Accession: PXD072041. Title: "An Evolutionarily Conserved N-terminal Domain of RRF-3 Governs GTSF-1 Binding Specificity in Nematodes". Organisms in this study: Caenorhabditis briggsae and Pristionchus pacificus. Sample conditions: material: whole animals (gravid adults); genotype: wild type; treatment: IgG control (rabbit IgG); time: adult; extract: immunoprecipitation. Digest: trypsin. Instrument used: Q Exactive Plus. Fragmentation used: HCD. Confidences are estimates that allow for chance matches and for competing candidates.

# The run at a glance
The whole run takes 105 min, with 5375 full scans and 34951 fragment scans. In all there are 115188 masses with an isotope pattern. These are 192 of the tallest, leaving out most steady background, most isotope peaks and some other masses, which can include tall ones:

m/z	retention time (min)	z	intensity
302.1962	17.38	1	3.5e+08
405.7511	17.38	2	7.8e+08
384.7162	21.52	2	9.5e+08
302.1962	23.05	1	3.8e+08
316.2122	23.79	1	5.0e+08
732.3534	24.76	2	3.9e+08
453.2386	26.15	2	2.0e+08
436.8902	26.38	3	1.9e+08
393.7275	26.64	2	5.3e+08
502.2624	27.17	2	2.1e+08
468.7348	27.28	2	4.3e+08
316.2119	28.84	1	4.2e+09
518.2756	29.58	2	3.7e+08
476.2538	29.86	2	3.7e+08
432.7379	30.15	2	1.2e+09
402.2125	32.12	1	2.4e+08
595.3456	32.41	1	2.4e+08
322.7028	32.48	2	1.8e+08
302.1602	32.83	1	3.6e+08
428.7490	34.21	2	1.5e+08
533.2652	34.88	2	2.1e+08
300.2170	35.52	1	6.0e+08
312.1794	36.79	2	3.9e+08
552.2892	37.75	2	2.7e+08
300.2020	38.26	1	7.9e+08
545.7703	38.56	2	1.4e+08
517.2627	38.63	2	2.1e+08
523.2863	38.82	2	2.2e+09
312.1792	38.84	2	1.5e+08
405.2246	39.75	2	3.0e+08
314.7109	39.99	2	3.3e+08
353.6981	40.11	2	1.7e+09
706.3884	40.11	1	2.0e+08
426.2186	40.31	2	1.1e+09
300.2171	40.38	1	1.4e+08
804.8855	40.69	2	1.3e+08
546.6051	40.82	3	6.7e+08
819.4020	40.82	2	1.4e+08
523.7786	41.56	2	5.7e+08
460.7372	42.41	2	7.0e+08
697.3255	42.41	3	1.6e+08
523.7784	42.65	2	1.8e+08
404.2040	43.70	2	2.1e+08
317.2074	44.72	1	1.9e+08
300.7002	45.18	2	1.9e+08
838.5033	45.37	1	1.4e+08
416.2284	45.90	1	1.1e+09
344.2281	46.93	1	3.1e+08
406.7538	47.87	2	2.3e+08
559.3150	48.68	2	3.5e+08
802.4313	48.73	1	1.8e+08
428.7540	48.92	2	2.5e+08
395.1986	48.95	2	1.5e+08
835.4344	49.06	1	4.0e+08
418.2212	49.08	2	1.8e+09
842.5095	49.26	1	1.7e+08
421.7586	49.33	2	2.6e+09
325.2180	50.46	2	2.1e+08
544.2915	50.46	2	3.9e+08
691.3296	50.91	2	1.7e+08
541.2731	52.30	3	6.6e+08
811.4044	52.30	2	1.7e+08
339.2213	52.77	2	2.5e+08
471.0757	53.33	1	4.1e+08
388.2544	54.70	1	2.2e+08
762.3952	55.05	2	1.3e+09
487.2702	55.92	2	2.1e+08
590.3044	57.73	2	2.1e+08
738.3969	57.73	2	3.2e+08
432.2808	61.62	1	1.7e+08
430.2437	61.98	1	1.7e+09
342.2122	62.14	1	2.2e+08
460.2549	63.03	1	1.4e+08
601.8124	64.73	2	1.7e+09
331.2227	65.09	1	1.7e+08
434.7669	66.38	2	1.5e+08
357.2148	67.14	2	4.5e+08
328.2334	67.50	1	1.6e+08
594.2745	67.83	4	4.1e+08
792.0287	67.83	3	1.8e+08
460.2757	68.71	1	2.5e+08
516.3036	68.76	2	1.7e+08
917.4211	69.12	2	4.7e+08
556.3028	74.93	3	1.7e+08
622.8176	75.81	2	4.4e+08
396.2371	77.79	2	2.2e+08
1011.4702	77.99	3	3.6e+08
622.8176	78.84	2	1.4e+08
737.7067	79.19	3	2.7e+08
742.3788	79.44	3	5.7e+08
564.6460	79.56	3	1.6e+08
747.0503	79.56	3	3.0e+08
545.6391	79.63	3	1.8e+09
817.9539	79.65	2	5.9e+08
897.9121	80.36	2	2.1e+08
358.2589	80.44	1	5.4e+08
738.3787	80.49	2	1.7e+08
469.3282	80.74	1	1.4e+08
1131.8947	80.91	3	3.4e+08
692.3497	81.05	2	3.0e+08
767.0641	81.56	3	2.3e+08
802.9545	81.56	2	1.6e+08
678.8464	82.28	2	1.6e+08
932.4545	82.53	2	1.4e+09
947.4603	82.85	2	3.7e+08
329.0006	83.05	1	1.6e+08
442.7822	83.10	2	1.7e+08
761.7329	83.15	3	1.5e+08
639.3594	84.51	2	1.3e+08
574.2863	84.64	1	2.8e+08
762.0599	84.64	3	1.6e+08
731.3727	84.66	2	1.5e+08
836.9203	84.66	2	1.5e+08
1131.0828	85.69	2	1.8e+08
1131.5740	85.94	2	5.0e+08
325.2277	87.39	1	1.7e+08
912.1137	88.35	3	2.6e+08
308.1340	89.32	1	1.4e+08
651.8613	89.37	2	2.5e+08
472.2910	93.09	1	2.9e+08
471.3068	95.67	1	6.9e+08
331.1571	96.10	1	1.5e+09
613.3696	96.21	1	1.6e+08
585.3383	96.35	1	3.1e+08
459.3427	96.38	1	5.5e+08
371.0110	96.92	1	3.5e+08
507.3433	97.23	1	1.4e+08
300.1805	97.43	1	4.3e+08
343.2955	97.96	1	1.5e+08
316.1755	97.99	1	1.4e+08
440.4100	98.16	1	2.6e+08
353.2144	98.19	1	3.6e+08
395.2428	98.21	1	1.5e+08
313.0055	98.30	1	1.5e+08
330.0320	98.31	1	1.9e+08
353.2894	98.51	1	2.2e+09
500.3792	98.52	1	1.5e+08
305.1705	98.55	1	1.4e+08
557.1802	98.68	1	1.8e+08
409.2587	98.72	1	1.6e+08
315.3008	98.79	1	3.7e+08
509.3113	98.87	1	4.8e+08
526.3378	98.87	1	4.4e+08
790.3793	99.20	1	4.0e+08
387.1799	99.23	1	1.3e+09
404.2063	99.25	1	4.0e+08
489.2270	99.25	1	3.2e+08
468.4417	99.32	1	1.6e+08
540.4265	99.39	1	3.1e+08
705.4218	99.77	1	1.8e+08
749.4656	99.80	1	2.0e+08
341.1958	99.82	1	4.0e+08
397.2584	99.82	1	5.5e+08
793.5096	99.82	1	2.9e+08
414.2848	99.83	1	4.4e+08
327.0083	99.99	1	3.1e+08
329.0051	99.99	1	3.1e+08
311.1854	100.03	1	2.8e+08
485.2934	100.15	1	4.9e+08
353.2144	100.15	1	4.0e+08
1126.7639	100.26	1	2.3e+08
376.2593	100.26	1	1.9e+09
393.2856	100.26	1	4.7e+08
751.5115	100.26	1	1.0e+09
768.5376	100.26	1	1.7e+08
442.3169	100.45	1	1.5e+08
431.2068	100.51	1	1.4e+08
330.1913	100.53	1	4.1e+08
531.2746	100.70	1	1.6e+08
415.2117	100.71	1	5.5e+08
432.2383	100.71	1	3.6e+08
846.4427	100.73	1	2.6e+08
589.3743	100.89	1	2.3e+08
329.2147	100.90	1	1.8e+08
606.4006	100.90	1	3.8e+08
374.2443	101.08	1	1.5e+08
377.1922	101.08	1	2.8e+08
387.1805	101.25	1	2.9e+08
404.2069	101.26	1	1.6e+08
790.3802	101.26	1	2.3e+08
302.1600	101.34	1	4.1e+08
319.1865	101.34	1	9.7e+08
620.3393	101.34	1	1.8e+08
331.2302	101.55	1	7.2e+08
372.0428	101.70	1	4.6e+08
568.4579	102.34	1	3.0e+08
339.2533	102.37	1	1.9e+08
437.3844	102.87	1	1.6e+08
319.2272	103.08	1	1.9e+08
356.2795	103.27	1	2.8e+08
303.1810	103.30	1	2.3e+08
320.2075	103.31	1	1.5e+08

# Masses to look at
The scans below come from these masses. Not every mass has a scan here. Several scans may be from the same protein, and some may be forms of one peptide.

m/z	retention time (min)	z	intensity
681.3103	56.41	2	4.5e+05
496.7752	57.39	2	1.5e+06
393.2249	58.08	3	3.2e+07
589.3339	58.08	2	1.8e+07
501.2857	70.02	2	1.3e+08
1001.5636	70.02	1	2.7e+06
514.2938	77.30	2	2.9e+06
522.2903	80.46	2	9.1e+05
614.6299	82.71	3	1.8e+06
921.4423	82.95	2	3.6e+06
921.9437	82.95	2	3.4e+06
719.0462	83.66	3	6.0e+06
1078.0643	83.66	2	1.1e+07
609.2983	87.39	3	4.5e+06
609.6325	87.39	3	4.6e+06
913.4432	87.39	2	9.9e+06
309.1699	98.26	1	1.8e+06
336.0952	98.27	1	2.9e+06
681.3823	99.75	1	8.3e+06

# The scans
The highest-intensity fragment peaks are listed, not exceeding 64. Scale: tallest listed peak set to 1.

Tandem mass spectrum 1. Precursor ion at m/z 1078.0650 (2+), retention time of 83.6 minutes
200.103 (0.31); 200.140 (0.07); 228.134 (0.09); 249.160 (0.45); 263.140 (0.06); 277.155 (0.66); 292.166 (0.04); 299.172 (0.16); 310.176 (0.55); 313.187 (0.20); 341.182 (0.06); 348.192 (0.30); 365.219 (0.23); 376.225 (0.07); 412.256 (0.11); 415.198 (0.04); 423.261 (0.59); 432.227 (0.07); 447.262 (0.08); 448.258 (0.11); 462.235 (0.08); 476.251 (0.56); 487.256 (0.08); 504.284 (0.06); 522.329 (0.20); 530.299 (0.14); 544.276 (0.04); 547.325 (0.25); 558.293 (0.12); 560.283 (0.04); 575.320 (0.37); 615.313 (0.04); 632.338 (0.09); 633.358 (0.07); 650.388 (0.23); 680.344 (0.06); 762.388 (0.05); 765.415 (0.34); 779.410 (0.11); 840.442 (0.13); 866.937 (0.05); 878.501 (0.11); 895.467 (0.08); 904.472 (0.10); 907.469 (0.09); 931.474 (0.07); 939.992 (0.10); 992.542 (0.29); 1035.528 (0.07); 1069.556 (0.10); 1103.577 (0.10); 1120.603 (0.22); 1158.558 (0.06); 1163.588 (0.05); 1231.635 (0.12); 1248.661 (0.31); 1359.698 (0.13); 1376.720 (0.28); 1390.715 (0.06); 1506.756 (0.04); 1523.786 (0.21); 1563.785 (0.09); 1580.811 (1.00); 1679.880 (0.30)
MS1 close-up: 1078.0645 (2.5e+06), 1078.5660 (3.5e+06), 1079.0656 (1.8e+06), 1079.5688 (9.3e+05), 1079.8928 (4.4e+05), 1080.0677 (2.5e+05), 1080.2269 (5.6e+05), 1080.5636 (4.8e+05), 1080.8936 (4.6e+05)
Best candidate: YLAQVGFQQQNIDQVLYK
P(correct): 0.99
Source protein: Vit-6 (WBGene00278499, A0A2A6BXK3, Pristionchus pacificus)
Ions assigned: {"200.10": "internal AQ", "200.14": "internal QV-CO", "228.13": "internal QV", "249.16": "a2", "277.16": "b2", "292.17": "y2-H2O", "299.17": "internal AQV", "310.18": "y2", "313.19": "internal LAQ", "348.19": "b3", "376.23": "internal VLY", "412.26": "internal LAQV", "423.26": "y3", "432.23": "internal QVGF", "448.26": "a4", "476.25": "b4", "504.28": "internal QVLY", "522.33": "y4", "547.33": "a5", "558.29": "b5-NH3", "575.32": "b5", "615.31": "b6-NH3", "632.34": "b6", "633.36": "y5-NH3", "650.39": "y5", "680.34": "y11-NH3 2+", "765.42": "y6", "779.41": "b7", "840.44": "y14 2+", "878.50": "y7", "895.47": "y15-H2O 2+", "904.47": "y15 2+", "907.47": "b8", "931.47": "y16-NH3 2+", "939.99": "y16 2+", "992.54": "y8", "1035.53": "b9", "1069.56": "precursor-NH3 2+", "1103.58": "y9-NH3", "1120.60": "y9", "1163.59": "b10", "1231.64": "y10-NH3", "1248.66": "y10", "1359.70": "y11-NH3", "1376.72": "y11", "1390.72": "b12", "1506.76": "y12-NH3", "1523.79": "y12", "1563.79": "y13-NH3", "1580.81": "y13", "1679.88": "y14"}

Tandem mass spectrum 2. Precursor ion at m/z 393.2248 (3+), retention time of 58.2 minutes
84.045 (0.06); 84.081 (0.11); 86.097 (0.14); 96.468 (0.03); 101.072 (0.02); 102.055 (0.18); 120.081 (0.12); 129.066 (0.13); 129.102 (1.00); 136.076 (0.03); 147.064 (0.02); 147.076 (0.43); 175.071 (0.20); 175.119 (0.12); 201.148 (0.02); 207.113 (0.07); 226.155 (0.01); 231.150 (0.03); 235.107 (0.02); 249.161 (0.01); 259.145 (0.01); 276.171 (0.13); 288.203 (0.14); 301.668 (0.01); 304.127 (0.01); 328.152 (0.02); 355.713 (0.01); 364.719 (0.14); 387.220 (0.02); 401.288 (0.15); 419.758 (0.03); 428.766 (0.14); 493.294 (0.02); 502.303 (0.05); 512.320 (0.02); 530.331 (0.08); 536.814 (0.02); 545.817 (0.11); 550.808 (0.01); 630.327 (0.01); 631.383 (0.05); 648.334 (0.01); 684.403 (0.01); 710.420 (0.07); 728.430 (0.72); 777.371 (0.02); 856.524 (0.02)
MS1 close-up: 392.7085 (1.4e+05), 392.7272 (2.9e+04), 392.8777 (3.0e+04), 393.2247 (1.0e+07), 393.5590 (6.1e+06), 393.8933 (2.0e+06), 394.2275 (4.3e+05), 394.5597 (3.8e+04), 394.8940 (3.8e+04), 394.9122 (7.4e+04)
Best candidate: SSFKPTEILR
P(correct): 0.99
Source protein: Vit-6 (WBGene00278499, A0A2A6BXK3, Pristionchus pacificus)
Ions assigned: {"84.05": "E-H2O immonium", "84.08": "K-NH3 immonium", "86.10": "L/I immonium", "102.06": "E immonium", "120.08": "F immonium", "147.08": "a2", "175.07": "b2", "175.12": "y1", "201.15": "y3 2+", "207.11": "internal SF-CO", "226.16": "internal KP", "235.11": "internal SF", "276.17": "internal FK", "288.20": "y2", "304.13": "b3-H2O", "328.15": "internal PTE", "355.71": "y6-H2O 2+", "364.72": "y6 2+", "387.22": "precursor-H2O 3+", "401.29": "y3", "419.76": "y7-H2O 2+", "428.77": "y7 2+", "493.29": "y8-H2O 2+", "502.30": "y8 2+", "512.32": "y4-H2O", "530.33": "y4", "536.81": "y9-H2O 2+", "545.82": "y9 2+", "630.33": "b6-H2O", "631.38": "y5", "648.33": "b6", "710.42": "y6-H2O", "728.43": "y6", "777.37": "b7", "856.52": "y7"}

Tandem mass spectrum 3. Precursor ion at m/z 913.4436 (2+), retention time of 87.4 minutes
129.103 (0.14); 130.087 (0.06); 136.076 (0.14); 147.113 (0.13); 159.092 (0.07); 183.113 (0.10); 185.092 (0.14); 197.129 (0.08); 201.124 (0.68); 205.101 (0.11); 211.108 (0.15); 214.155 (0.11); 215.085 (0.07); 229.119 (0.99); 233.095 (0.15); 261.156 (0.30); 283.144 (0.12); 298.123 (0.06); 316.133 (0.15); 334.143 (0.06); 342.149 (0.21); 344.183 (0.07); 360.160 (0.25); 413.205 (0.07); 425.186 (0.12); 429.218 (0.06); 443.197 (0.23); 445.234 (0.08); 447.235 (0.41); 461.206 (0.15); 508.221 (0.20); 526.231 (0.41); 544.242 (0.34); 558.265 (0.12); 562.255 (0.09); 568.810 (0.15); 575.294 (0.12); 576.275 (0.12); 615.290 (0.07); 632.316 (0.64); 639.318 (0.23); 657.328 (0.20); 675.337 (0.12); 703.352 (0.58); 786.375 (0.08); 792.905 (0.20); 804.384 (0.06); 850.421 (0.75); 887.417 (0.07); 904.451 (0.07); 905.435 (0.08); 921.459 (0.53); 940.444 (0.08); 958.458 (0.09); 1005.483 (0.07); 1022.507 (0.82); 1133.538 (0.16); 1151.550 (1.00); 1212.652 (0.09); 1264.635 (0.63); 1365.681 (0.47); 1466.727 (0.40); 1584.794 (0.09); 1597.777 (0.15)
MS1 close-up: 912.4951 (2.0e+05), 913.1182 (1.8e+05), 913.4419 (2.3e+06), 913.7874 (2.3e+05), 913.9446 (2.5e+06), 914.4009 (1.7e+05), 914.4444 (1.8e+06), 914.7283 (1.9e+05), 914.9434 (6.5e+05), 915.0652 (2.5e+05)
Best candidate: EVMTTLETAFAGQWNK
P(correct): 0.99
Source protein: Vit-6 (WBGene00278499, A0A2A6BXK3, Pristionchus pacificus)
Ions assigned: {"129.10": "y1-H2O", "130.09": "y1-NH3", "147.11": "y1", "159.09": "W immonium", "201.12": "a2", "205.10": "internal MT-CO", "211.11": "b2-H2O", "215.09": "internal MT-H2O", "229.12": "b2", "233.10": "internal MT", "261.16": "y2", "316.13": "internal MTT-H2O", "334.14": "internal MTT", "342.15": "b3-H2O", "344.18": "internal TLE", "360.16": "b3", "443.20": "b4-H2O", "447.24": "y3", "461.21": "b4", "544.24": "b5-H2O", "558.27": "y4-NH3", "562.26": "b5", "575.29": "y4", "576.28": "y10 2+", "615.29": "y5-NH3", "632.32": "y5", "657.33": "b6-H2O", "675.34": "b6", "703.35": "y6", "786.38": "b7-H2O", "804.38": "b7", "850.42": "y7", "887.42": "b8-H2O", "905.44": "b8", "921.46": "y8", "958.46": "b9-H2O", "1005.48": "y9-NH3", "1022.51": "y9", "1133.54": "y10-H2O", "1151.55": "y10", "1264.64": "y11", "1365.68": "y12", "1466.73": "y13", "1597.78": "y14"}

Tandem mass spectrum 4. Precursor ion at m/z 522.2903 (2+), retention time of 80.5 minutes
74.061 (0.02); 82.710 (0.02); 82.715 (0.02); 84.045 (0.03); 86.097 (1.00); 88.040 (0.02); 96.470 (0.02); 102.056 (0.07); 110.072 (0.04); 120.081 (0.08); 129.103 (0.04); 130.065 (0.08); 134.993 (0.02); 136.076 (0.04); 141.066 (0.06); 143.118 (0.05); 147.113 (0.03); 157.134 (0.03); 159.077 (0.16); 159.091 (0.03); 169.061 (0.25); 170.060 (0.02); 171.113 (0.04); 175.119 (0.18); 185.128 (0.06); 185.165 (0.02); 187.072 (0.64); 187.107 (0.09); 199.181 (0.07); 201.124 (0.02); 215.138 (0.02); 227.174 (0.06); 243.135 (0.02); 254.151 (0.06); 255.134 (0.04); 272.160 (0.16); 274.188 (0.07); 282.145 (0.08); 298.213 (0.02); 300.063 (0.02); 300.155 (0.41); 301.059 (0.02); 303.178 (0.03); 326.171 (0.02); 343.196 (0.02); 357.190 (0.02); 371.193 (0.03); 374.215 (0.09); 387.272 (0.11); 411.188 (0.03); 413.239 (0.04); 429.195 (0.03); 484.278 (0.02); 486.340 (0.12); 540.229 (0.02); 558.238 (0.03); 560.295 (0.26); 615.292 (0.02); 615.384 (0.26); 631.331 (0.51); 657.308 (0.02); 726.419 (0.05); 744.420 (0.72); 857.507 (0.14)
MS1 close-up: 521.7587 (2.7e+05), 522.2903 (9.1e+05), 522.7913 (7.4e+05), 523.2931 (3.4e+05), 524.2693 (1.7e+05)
Best candidate: [Acetyl]-SGLEEVLVR
P(correct): 0.75
Source protein: Vit-6 (WBGene00278499, A0A2A6BXK3, Pristionchus pacificus), if the peptide is right
Ions assigned: {"84.05": "E-H2O immonium", "86.10": "L/I immonium", "102.06": "a1", "143.12": "internal GL-CO", "159.08": "a2", "169.06": "b2-H2O", "171.11": "internal GL", "175.12": "y1", "187.07": "b2", "215.14": "internal LE-CO", "243.14": "internal LE", "272.16": "a3", "274.19": "y2", "282.15": "b3-H2O", "300.16": "b3", "387.27": "y3", "411.19": "b4-H2O", "429.20": "b4", "486.34": "y4", "540.23": "b5-H2O", "558.24": "b5", "615.38": "y5", "657.31": "b6", "726.42": "y6-H2O", "744.42": "y6", "857.51": "y7"}

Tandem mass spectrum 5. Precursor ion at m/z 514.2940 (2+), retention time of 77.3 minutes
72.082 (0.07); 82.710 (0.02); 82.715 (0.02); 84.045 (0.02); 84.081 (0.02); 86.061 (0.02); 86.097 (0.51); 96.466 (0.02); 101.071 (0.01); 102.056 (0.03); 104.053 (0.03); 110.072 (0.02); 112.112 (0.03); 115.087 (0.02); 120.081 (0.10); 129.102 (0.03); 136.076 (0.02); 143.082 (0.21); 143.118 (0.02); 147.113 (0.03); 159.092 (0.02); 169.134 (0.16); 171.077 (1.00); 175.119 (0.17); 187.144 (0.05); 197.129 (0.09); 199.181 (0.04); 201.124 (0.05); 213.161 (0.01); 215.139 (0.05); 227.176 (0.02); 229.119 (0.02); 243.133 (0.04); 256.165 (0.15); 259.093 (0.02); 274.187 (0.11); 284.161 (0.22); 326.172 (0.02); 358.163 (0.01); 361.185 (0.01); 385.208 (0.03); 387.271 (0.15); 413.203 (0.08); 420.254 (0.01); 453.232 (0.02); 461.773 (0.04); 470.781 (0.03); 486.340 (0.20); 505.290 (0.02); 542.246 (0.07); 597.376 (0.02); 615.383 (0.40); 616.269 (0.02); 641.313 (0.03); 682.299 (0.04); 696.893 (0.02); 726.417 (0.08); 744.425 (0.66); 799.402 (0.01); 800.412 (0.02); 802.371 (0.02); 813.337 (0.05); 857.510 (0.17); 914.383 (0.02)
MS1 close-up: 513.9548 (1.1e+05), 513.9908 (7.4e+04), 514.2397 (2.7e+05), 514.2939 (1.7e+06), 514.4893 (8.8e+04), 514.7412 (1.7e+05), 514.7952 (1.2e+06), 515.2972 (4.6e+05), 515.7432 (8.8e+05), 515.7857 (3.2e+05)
Best candidate: [Delta:H(2)C(2)]-SGLEEVLVR
P(correct): 0.85
Source protein: Vit-6 (WBGene00278499, A0A2A6BXK3, Pristionchus pacificus)
Ions assigned: {"72.08": "V immonium", "84.05": "E-H2O immonium", "86.06": "a1", "86.10": "L/I immonium", "102.06": "E immonium", "143.08": "a2", "171.08": "b2", "175.12": "y1", "201.12": "internal EV-CO", "213.16": "internal VL", "215.14": "internal LE-CO", "229.12": "internal EV", "243.13": "internal LE", "256.17": "a3", "259.09": "internal EE", "274.19": "y2", "284.16": "b3", "358.16": "internal EEV", "385.21": "a4", "387.27": "y3", "413.20": "b4", "420.25": "y7-H2O 2+", "486.34": "y4", "505.29": "precursor-H2O 2+", "542.25": "b5", "597.38": "y5-H2O", "615.38": "y5", "641.31": "b6", "726.42": "y6-H2O", "744.43": "y6", "857.51": "y7"}

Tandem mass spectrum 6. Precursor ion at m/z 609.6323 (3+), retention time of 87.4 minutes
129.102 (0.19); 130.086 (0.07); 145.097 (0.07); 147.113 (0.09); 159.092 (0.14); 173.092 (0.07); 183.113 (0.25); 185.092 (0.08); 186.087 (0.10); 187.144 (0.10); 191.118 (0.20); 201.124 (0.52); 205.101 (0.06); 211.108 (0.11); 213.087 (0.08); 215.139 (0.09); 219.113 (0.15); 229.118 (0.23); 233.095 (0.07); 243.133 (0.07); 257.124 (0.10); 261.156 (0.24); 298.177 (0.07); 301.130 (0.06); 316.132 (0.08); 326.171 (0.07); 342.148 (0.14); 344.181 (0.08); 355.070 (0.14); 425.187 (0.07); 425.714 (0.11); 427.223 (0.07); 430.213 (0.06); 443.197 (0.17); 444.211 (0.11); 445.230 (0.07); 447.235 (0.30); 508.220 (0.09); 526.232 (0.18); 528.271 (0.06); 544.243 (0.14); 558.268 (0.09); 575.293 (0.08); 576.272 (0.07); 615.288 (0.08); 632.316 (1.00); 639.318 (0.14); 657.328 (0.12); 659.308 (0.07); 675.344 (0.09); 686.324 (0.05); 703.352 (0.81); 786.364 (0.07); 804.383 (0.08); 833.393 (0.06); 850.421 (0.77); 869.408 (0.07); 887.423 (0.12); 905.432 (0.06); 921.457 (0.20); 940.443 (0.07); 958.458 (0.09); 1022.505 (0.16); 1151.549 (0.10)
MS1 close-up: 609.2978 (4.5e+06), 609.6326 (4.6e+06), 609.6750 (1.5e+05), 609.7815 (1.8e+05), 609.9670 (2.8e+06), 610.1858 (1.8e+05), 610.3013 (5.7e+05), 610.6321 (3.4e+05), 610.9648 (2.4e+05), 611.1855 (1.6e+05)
Best candidate: EVMTTLETAFAGQWNK via the M+1 peak
P(correct): 0.99
Source protein: Vit-6 (WBGene00278499, A0A2A6BXK3, Pristionchus pacificus)
Ions assigned: {"129.10": "y1-H2O", "130.09": "y1-NH3", "145.10": "internal TA-CO", "147.11": "y1", "159.09": "W immonium", "173.09": "internal TA", "186.09": "internal GQ", "187.14": "internal TL-CO", "191.12": "internal AF-CO", "201.12": "a2", "205.10": "internal MT-CO", "211.11": "b2-H2O", "215.14": "internal TL", "219.11": "internal AF", "229.12": "b2", "233.10": "internal MT", "243.13": "internal LE", "257.12": "internal AGQ", "261.16": "y2", "301.13": "internal WN", "326.17": "internal TLE-H2O", "342.15": "b3-H2O", "344.18": "internal TLE", "425.71": "y7 2+", "430.21": "y3-NH3", "443.20": "b4-H2O", "445.23": "internal TTLE", "447.24": "y3", "544.24": "b5-H2O", "558.27": "y4-NH3", "575.29": "y4", "576.27": "y10 2+", "615.29": "y5-NH3", "632.32": "y5", "657.33": "b6-H2O", "675.34": "b6", "686.32": "y6-NH3", "703.35": "y6", "786.36": "b7-H2O", "804.38": "b7", "833.39": "y7-NH3", "850.42": "y7", "887.42": "b8-H2O", "905.43": "b8", "921.46": "y8", "958.46": "b9-H2O", "1022.51": "y9", "1151.55": "y10"}

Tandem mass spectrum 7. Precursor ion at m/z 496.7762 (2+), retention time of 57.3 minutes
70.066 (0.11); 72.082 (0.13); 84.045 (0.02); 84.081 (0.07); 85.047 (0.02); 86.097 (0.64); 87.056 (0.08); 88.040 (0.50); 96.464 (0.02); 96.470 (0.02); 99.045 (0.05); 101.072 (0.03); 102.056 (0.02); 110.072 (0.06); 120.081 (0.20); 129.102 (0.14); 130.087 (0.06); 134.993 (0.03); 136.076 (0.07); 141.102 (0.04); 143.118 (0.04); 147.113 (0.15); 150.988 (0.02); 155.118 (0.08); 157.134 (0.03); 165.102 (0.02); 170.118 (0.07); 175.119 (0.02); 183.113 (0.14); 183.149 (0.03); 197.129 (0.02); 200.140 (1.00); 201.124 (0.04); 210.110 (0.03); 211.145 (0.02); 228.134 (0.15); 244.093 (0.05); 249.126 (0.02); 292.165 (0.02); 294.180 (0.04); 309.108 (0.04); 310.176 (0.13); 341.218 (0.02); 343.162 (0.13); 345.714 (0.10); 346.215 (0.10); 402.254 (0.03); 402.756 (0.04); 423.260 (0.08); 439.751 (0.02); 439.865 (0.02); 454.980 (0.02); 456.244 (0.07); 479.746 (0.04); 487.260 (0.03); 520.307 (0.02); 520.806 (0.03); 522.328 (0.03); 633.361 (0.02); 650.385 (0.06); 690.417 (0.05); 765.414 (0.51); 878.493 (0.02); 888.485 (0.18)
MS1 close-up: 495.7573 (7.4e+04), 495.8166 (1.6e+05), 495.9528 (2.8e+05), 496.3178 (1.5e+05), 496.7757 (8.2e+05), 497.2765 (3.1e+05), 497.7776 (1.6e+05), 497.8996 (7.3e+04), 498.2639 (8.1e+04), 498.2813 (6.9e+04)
Against scan 1, the neutral mass is about 1162.58 Da lighter. Recurring here: scan 1's y2, y3, y4, y5, y6 and y7. Shifted by that mass: scan 1's b12 to 228.13 (b2 here).
Best candidate: NIDQVLYK
P(correct): 0.99
Source protein: Vit-6 (WBGene00278499, A0A2A6BXK3, Pristionchus pacificus)
Ions assigned: {"72.08": "V immonium", "84.05": "Q-NH3 immonium", "84.08": "K-NH3 immonium", "86.10": "L/I immonium", "87.06": "a1", "88.04": "D immonium", "101.07": "Q immonium", "129.10": "y1-H2O", "130.09": "y1-NH3", "136.08": "Y immonium", "147.11": "y1", "200.14": "a2", "228.13": "b2", "244.09": "internal DQ", "292.17": "y2-H2O", "310.18": "y2", "341.22": "internal QVL", "343.16": "b3", "423.26": "y3", "439.75": "y7 2+", "456.24": "internal IDQV", "522.33": "y4", "633.36": "y5-NH3", "650.39": "y5", "765.41": "y6", "878.49": "y7"}

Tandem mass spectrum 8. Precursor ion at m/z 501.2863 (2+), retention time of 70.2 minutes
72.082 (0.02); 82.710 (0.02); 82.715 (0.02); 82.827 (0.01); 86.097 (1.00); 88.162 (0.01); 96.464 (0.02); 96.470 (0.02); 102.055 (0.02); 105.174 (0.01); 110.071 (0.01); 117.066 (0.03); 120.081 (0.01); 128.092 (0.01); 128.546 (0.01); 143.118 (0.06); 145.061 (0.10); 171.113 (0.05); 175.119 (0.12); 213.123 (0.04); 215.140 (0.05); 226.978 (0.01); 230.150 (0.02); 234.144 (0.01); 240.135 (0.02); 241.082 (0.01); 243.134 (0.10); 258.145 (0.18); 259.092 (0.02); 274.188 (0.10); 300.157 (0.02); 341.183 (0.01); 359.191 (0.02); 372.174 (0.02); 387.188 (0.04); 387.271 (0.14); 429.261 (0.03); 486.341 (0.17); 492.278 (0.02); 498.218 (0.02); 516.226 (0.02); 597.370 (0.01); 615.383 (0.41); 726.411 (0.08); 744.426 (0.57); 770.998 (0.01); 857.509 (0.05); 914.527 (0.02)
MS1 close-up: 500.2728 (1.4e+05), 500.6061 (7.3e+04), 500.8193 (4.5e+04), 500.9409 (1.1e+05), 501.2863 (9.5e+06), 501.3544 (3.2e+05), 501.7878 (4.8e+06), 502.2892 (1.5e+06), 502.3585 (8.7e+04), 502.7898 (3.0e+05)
Against scan 5, this peptide measures about 26.02 Da lighter. Shared peaks include scan 5's y1, y2, y3, y4, y5, y6 and y7. Moved by the same mass: that scan's b2 to 145.06, b3 to 258.15, b4 to 387.19, b5 to 516.23.
Best candidate: SGLEEVLVR
P(correct): 0.99
Source protein: Vit-6 (WBGene00278499, A0A2A6BXK3, Pristionchus pacificus)
Ions assigned: {"72.08": "V immonium", "86.10": "L/I immonium", "102.06": "E immonium", "117.07": "a2", "143.12": "internal GL-CO", "145.06": "b2", "171.11": "internal GL", "175.12": "y1", "215.14": "internal LE-CO", "230.15": "a3", "240.14": "b3-H2O", "241.08": "internal EE-H2O", "243.13": "internal LE", "258.15": "b3", "259.09": "internal EE", "274.19": "y2", "300.16": "internal GLE", "359.19": "a4", "372.17": "internal LEE", "387.19": "b4", "387.27": "y3", "429.26": "y7 2+", "486.34": "y4", "492.28": "precursor-H2O 2+", "498.22": "b5-H2O", "516.23": "b5", "597.37": "y5-H2O", "615.38": "y5", "726.41": "y6-H2O", "744.43": "y6", "857.51": "y7", "914.53": "y8"}

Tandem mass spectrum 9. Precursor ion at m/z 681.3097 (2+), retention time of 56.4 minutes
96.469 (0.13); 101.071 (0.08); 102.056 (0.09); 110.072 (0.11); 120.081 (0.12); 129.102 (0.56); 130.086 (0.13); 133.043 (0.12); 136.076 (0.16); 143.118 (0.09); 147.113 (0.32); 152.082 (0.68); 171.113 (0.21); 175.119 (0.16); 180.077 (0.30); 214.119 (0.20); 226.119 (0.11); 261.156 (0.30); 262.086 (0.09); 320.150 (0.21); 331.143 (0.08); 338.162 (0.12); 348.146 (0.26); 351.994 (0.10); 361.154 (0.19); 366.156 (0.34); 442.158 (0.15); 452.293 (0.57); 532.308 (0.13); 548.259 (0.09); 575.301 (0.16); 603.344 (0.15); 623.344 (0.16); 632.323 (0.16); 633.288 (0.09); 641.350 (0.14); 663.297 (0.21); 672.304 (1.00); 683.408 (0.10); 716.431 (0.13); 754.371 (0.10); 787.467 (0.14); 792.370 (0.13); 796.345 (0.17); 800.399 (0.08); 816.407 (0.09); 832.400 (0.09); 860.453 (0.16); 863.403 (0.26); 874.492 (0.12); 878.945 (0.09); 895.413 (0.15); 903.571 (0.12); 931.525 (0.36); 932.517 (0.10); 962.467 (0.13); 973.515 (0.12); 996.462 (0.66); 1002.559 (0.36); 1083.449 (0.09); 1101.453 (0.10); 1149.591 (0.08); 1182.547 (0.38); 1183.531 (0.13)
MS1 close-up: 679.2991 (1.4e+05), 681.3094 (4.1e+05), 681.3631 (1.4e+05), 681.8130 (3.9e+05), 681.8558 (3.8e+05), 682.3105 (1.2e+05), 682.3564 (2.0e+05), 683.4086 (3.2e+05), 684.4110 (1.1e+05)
Best candidate: [Acetyl]-HWTVYNEENK
P(correct): 0.85
Source protein: Vit-6 (WBGene00278499, A0A2A6BXK3, Pristionchus pacificus)
Ions assigned: {"102.06": "E immonium", "110.07": "H immonium", "129.10": "y1-H2O", "130.09": "y1-NH3", "136.08": "Y immonium", "147.11": "y1", "152.08": "a1", "180.08": "b1", "261.16": "y2", "338.16": "a2", "348.15": "b2-H2O", "366.16": "b2", "548.26": "b4-H2O", "633.29": "y5", "672.30": "precursor-H2O 2+", "796.35": "y6", "895.41": "y7", "996.46": "y8", "1083.45": "b8-H2O", "1101.45": "b8", "1182.55": "y9"}

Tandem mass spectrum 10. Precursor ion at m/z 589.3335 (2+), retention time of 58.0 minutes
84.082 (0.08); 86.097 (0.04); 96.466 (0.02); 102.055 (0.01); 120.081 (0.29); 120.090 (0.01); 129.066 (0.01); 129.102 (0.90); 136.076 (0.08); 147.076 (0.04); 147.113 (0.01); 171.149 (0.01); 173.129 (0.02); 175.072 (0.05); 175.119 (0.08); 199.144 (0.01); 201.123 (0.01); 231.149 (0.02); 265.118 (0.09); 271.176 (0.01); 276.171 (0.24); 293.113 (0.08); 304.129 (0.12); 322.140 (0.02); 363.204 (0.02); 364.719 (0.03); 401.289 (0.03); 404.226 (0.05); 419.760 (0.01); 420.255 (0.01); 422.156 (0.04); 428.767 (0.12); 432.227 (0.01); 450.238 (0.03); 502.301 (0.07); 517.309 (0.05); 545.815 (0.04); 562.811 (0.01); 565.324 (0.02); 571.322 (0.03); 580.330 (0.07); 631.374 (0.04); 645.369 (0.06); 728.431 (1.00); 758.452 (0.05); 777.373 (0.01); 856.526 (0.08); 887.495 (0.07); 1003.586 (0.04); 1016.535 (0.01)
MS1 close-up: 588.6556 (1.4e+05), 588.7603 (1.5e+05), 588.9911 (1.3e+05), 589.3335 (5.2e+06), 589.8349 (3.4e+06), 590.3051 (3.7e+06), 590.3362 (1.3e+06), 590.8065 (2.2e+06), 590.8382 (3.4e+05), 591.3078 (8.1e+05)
Same neutral mass as scan 2, in a different charge state and at about the same time. Shared peaks include scan 2's y3, y5, y6, y6 2+, y7, y7 2+, y8 2+ and y9 2+.
Best candidate: SSFKPTEILR
P(correct): 0.99
Source protein: Vit-6 (WBGene00278499, A0A2A6BXK3, Pristionchus pacificus)
Ions assigned: {"84.08": "K-NH3 immonium", "86.10": "L/I immonium", "102.06": "E immonium", "120.08": "F immonium", "147.08": "a2", "175.07": "b2", "175.12": "y1", "271.18": "y2-NH3", "276.17": "internal FK", "304.13": "b3-H2O", "322.14": "b3", "363.20": "internal SFK", "364.72": "y6 2+", "401.29": "y3", "419.76": "y7-H2O 2+", "420.26": "y7-NH3 2+", "428.77": "y7 2+", "432.23": "b4-H2O", "450.24": "b4", "502.30": "y8 2+", "545.82": "y9 2+", "580.33": "precursor-H2O 2+", "631.37": "y5", "728.43": "y6", "777.37": "b7", "856.53": "y7", "1003.59": "y8"}
Likely also present: YEELQITAGR/2 at m/z 590.31, with b2 293.11, y4 404.23, b3 422.16, y5 517.31, y6 645.37, y7 758.45, y8 887.50, y9 1016.54

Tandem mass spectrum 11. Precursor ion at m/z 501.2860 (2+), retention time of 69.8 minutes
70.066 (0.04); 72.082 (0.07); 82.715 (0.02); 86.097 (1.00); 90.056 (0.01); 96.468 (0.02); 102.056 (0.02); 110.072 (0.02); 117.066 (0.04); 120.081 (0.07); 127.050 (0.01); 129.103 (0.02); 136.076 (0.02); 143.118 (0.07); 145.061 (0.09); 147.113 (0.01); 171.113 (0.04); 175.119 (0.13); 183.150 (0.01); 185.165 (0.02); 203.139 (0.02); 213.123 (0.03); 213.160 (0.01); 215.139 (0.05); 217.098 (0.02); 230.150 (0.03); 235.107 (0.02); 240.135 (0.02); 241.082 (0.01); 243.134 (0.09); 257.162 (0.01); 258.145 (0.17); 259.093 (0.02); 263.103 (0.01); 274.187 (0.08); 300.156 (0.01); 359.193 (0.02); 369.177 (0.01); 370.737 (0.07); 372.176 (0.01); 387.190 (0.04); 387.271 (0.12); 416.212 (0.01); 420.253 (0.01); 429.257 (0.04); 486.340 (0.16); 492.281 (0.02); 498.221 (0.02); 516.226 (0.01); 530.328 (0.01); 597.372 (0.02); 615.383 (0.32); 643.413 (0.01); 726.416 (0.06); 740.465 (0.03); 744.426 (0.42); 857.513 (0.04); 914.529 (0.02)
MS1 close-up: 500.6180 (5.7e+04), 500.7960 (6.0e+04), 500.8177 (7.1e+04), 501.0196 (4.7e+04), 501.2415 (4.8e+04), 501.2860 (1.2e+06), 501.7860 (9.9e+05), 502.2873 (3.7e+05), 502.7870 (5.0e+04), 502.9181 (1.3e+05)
The same precursor as scan 8 and at about the same time. Recurring here: that scan's y2, y3, y4, y5, y6, y7, y7 2+ and y8.
Best candidate: SGLEEVLVR
P(correct): 0.99
Source protein: Vit-6 (WBGene00278499, A0A2A6BXK3, Pristionchus pacificus)
Ions assigned: {"72.08": "V immonium", "86.10": "L/I immonium", "102.06": "E immonium", "117.07": "a2", "127.05": "b2-H2O", "143.12": "internal GL-CO", "145.06": "b2", "171.11": "internal GL", "175.12": "y1", "185.17": "internal VL-CO", "213.16": "internal VL", "215.14": "internal LE-CO", "230.15": "a3", "240.14": "b3-H2O", "241.08": "internal EE-H2O", "243.13": "internal LE", "257.16": "y2-NH3", "258.15": "b3", "259.09": "internal EE", "274.19": "y2", "300.16": "internal GLE", "359.19": "a4", "369.18": "b4-H2O", "372.18": "internal LEE", "387.19": "b4", "387.27": "y3", "420.25": "y7-H2O 2+", "429.26": "y7 2+", "486.34": "y4", "492.28": "precursor-H2O 2+", "498.22": "b5-H2O", "516.23": "b5", "597.37": "y5-H2O", "615.38": "y5", "726.42": "y6-H2O", "744.43": "y6", "857.51": "y7", "914.53": "y8"}

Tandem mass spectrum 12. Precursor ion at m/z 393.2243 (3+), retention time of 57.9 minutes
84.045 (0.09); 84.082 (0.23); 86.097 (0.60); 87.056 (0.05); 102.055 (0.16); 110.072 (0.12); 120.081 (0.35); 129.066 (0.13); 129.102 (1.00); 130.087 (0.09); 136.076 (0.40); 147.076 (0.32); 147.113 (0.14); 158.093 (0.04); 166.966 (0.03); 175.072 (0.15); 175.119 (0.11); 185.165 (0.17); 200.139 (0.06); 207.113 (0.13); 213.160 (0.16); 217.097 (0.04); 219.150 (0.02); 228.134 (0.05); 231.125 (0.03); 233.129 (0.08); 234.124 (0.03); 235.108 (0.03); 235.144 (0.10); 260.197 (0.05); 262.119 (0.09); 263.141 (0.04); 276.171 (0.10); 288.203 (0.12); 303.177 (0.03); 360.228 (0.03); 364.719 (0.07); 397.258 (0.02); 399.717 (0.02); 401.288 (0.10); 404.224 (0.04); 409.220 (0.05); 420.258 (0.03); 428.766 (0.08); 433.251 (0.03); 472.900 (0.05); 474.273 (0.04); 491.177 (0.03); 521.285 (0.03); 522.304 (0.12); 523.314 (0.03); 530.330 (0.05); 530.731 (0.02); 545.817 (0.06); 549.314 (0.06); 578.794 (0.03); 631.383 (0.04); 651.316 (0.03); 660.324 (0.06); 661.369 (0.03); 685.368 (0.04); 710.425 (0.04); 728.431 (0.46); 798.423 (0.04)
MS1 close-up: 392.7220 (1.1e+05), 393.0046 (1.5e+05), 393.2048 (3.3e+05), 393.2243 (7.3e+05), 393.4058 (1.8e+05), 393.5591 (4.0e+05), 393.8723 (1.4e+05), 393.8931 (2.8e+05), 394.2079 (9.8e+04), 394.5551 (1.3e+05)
Same neutral mass as scan 10, in a different charge state and at about the same time. Recurring here: scan 10's b2, y1, y3, y5, y6, y6 2+, y7 2+ and y9 2+.
Best candidate: SSFKPTEILR
P(correct): 0.99
Source protein: Vit-6 (WBGene00278499, A0A2A6BXK3, Pristionchus pacificus)
Ions assigned: {"84.05": "E-H2O immonium", "84.08": "K-NH3 immonium", "86.10": "L/I immonium", "102.06": "E immonium", "120.08": "F immonium", "147.08": "a2", "158.09": "y1-NH3", "175.07": "b2", "175.12": "y1", "288.20": "y2", "364.72": "y6 2+", "401.29": "y3", "420.26": "y7-NH3 2+", "428.77": "y7 2+", "530.33": "y4", "545.82": "y9 2+", "631.38": "y5", "710.43": "y6-H2O", "728.43": "y6"}
Likely also present: IVFNAPYDDKHTYHIK/5 at m/z 393.00, with y1 147.11, b2 213.16, y2 260.20, b3 360.23, y3 397.26, b4 474.27, y5 661.37, y6 798.42

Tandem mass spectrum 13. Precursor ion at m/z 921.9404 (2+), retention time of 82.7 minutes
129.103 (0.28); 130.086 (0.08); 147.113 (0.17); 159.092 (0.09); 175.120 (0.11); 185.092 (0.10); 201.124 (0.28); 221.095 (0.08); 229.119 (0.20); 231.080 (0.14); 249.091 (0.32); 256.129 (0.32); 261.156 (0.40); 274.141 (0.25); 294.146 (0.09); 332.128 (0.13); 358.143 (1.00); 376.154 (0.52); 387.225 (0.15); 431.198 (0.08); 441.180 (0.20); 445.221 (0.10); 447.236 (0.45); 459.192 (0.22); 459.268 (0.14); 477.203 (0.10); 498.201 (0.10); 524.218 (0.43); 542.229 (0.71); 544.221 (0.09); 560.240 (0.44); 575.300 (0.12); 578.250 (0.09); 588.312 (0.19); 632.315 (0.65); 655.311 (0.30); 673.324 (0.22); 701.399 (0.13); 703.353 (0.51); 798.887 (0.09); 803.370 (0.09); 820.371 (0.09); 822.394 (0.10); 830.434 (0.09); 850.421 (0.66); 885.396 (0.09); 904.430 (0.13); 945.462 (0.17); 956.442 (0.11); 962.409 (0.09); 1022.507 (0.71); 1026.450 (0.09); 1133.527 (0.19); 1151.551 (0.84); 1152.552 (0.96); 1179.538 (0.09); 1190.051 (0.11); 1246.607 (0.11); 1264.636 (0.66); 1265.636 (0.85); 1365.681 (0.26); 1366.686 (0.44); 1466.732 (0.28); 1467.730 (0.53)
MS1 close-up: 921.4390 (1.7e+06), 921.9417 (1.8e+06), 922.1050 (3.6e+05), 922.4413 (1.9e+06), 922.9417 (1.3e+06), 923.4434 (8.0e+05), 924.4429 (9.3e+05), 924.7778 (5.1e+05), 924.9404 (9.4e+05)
Best candidate: EVM[Oxidation]TTLETAFAGQWNK via the M+1 peak
P(correct): 0.99
Source protein: Vit-6 (WBGene00278499, A0A2A6BXK3, Pristionchus pacificus)
Ions assigned: {"129.10": "y1-H2O", "130.09": "y1-NH3", "147.11": "y1", "159.09": "W immonium", "201.12": "a2", "221.10": "internal M[Oxidation]T-CO", "229.12": "b2", "231.08": "internal M[Oxidation]T-H2O", "249.09": "internal M[Oxidation]T", "261.16": "y2", "358.14": "b3-H2O", "376.15": "b3", "447.24": "y3", "459.19": "b4-H2O", "477.20": "b4", "560.24": "b5-H2O", "575.30": "y4", "578.25": "b5", "632.32": "y5", "673.32": "b6-H2O", "703.35": "y6", "820.37": "b7", "850.42": "y7", "904.43": "y8-NH3", "1022.51": "y9", "1151.55": "y10", "1152.55": "y10 isotope", "1264.64": "y11", "1265.64": "y11 isotope", "1365.68": "y12", "1366.69": "y12 isotope", "1466.73": "y13", "1467.73": "y13 isotope"}

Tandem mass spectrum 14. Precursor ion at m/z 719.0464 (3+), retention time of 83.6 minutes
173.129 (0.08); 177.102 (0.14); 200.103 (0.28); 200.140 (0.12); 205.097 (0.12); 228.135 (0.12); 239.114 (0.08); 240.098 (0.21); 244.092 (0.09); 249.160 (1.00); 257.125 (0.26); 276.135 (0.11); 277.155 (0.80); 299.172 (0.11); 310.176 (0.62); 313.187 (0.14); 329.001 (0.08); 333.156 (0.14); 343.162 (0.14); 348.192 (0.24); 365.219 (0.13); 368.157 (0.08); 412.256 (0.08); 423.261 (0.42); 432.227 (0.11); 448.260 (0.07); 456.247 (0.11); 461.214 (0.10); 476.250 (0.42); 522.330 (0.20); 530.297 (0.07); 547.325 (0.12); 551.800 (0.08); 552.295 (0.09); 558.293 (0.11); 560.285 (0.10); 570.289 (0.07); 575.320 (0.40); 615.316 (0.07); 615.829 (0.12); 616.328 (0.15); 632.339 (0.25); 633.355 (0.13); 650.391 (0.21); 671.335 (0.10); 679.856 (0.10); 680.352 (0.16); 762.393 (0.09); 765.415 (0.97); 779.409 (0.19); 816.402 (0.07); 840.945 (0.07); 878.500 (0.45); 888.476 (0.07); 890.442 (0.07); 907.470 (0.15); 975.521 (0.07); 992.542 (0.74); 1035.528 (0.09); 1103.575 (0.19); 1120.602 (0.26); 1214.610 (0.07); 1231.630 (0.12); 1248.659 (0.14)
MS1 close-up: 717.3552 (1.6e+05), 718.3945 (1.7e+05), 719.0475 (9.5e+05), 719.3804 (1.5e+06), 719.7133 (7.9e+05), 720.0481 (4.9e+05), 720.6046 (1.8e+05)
Same neutral mass as scan 1, at another charge and at about the same time. Shared peaks include scan 1's y3, y4, y5, y6, y7, y8, y9 and y10.
Best candidate: YLAQVGFQQQNIDQVLYK
P(correct): 0.99
Source protein: Vit-6 (WBGene00278499, A0A2A6BXK3, Pristionchus pacificus)
Ions assigned: {"177.10": "internal GF-CO", "200.10": "internal AQ", "200.14": "internal QV-CO", "205.10": "internal GF", "228.14": "internal QV", "244.09": "internal DQ", "249.16": "a2", "257.13": "internal QQ", "276.14": "internal FQ", "277.16": "b2", "299.17": "internal AQV", "310.18": "y2", "313.19": "internal LAQ", "333.16": "internal GFQ", "343.16": "internal NID", "348.19": "b3", "412.26": "internal LAQV", "423.26": "y3", "432.23": "internal QVGF", "448.26": "a4", "456.25": "internal IDQV", "461.21": "internal GFQQ", "476.25": "b4", "522.33": "y4", "547.33": "a5", "551.80": "y9-H2O 2+", "552.30": "y9-NH3 2+", "558.29": "b5-NH3", "575.32": "b5", "615.32": "b6-NH3", "615.83": "y10-H2O 2+", "616.33": "y10-H2O 2+ isotope", "632.34": "b6", "633.36": "y5-NH3", "650.39": "y5", "679.86": "y11-H2O 2+", "680.35": "y11-NH3 2+", "762.39": "y12 2+", "765.42": "y6", "779.41": "b7", "878.50": "y7", "890.44": "b8-NH3", "907.47": "b8", "975.52": "y8-NH3", "992.54": "y8", "1035.53": "b9", "1103.58": "y9-NH3", "1120.60": "y9", "1231.63": "y10-NH3", "1248.66": "y10"}

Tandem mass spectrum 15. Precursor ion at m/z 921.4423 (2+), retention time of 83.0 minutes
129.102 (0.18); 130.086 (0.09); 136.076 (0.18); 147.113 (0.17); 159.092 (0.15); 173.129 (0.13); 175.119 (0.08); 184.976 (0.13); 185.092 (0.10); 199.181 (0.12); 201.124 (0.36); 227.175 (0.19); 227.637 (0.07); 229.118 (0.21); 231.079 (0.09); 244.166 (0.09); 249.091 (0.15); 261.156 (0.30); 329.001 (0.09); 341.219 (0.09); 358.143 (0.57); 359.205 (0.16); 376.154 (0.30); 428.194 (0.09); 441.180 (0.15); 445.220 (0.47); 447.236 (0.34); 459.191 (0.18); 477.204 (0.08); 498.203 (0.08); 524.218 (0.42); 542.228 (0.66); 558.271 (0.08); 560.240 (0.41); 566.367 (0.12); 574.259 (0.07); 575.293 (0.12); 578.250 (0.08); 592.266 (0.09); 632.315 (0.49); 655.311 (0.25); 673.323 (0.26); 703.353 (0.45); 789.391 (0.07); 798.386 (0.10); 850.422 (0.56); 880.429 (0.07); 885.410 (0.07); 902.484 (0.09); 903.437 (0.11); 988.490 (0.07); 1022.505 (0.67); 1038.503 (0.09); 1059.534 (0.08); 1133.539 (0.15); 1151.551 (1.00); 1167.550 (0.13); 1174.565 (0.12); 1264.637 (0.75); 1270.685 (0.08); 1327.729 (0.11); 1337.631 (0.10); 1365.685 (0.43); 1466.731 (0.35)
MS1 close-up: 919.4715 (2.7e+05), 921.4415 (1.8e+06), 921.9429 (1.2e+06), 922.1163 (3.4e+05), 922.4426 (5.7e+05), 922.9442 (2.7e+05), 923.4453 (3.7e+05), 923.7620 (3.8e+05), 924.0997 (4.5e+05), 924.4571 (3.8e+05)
Compared with scan 3, this peptide measures about 16.00 Da heavier. Shared peaks include that scan's y5, y6, y7, y9, y10, y11, y12 and y13. Shifted by that mass: that scan's b3 to 376.15, b4 to 477.20, b5 to 578.25.
Best candidate: EVM[Oxidation]TTLETAFAGQWNK
P(correct): 0.99
Source protein: Vit-6 (WBGene00278499, A0A2A6BXK3, Pristionchus pacificus)
Ions assigned: {"129.10": "y1-H2O", "130.09": "y1-NH3", "147.11": "y1", "159.09": "W immonium", "201.12": "a2", "229.12": "b2", "231.08": "internal M[Oxidation]T-H2O", "249.09": "internal M[Oxidation]T", "261.16": "y2", "358.14": "b3-H2O", "376.15": "b3", "447.24": "y3", "459.19": "b4-H2O", "477.20": "b4", "558.27": "y4-NH3", "560.24": "b5-H2O", "575.29": "y4", "578.25": "b5", "632.32": "y5", "673.32": "b6-H2O", "703.35": "y6", "798.39": "y14-H2O 2+", "850.42": "y7", "1022.51": "y9", "1133.54": "y10-H2O", "1151.55": "y10", "1264.64": "y11", "1365.69": "y12", "1466.73": "y13"}

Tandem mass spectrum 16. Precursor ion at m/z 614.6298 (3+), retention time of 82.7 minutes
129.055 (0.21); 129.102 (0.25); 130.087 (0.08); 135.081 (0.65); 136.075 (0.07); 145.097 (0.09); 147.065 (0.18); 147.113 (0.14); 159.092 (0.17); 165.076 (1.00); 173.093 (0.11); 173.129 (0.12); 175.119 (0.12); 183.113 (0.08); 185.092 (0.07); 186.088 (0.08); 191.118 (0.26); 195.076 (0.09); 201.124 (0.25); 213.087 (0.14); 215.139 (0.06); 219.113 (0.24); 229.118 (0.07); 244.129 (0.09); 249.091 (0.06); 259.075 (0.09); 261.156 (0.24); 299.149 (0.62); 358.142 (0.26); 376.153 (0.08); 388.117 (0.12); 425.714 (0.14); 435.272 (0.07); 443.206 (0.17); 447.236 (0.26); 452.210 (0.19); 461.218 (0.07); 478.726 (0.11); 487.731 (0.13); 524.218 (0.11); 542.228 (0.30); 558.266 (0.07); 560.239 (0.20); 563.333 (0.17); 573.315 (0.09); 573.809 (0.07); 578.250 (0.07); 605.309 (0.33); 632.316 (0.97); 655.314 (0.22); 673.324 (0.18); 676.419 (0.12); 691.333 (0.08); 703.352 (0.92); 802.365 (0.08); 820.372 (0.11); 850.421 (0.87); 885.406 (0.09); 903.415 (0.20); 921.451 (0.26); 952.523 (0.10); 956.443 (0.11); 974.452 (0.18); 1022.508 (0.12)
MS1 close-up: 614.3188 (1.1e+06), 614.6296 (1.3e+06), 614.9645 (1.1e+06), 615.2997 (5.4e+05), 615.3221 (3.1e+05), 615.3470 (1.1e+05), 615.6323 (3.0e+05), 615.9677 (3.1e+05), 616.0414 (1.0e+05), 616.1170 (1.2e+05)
Same neutral mass as scan 15, at another charge and at about the same time. Shared peaks include scan 15's b5, y1, y2, y3, y5, y6, y7 and y9.
Best candidate: EVM[Oxidation]TTLETAFAGQWNK
P(correct): 0.99
Source protein: Vit-6 (WBGene00278499, A0A2A6BXK3, Pristionchus pacificus)
Ions assigned: {"129.10": "y1-H2O", "130.09": "y1-NH3", "145.10": "internal TA-CO", "147.11": "y1", "159.09": "W immonium", "173.09": "internal TA", "186.09": "internal GQ", "191.12": "internal AF-CO", "201.12": "a2", "215.14": "internal TL", "219.11": "internal AF", "229.12": "b2", "244.13": "y2-NH3", "249.09": "internal M[Oxidation]T", "261.16": "y2", "358.14": "b3-H2O", "376.15": "b3", "425.71": "y7 2+", "443.21": "internal AGQW", "447.24": "y3", "558.27": "y4-NH3", "560.24": "b5-H2O", "578.25": "b5", "632.32": "y5", "673.32": "b6-H2O", "691.33": "b6", "703.35": "y6", "802.37": "b7-H2O", "820.37": "b7", "850.42": "y7", "903.42": "b8-H2O", "921.45": "y8", "974.45": "b9-H2O", "1022.51": "y9"}

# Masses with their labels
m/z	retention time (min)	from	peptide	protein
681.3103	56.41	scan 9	[Acetyl]-HWTVYNEENK	Vit-6 (A0A2A6BXK3)
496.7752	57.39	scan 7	NIDQVLYK	Vit-6 (A0A2A6BXK3)
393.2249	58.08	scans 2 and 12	SSFKPTEILR	Vit-6 (A0A2A6BXK3)
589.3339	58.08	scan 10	SSFKPTEILR	Vit-6 (A0A2A6BXK3)
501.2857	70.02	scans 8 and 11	SGLEEVLVR	Vit-6 (A0A2A6BXK3)
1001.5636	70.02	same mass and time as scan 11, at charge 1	SGLEEVLVR	Vit-6 (A0A2A6BXK3)
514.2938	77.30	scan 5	[Delta:H(2)C(2)]-SGLEEVLVR	Vit-6 (A0A2A6BXK3)
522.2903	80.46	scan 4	[Acetyl]-SGLEEVLVR (uncertain)	Vit-6 (A0A2A6BXK3), if the peptide is right
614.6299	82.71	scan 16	EVM[Oxidation]TTLETAFAGQWNK	Vit-6 (A0A2A6BXK3)
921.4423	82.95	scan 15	EVM[Oxidation]TTLETAFAGQWNK	Vit-6 (A0A2A6BXK3)
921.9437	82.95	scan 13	EVM[Oxidation]TTLETAFAGQWNK via the M+1 peak	Vit-6 (A0A2A6BXK3)
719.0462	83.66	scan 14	YLAQVGFQQQNIDQVLYK	Vit-6 (A0A2A6BXK3)
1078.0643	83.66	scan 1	YLAQVGFQQQNIDQVLYK	Vit-6 (A0A2A6BXK3)
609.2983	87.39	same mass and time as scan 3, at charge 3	EVMTTLETAFAGQWNK	Vit-6 (A0A2A6BXK3)
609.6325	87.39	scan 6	EVMTTLETAFAGQWNK via the M+1 peak	Vit-6 (A0A2A6BXK3)
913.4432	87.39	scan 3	EVMTTLETAFAGQWNK	Vit-6 (A0A2A6BXK3)
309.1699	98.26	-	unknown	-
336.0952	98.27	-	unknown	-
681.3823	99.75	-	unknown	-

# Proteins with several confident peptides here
- Scans 1, 2, 3, 5, 6, 7, 8, 9, 10, 11, 12, 13, 14, 15 and 16: 6 peptides of Vit-6 (WBGene00278499, A0A2A6BXK3, Pristionchus pacificus). These scans cover residues 711-720, 740-773, 781-789 and 793-802 of its 1720 residues. Scan 4 may belong here too.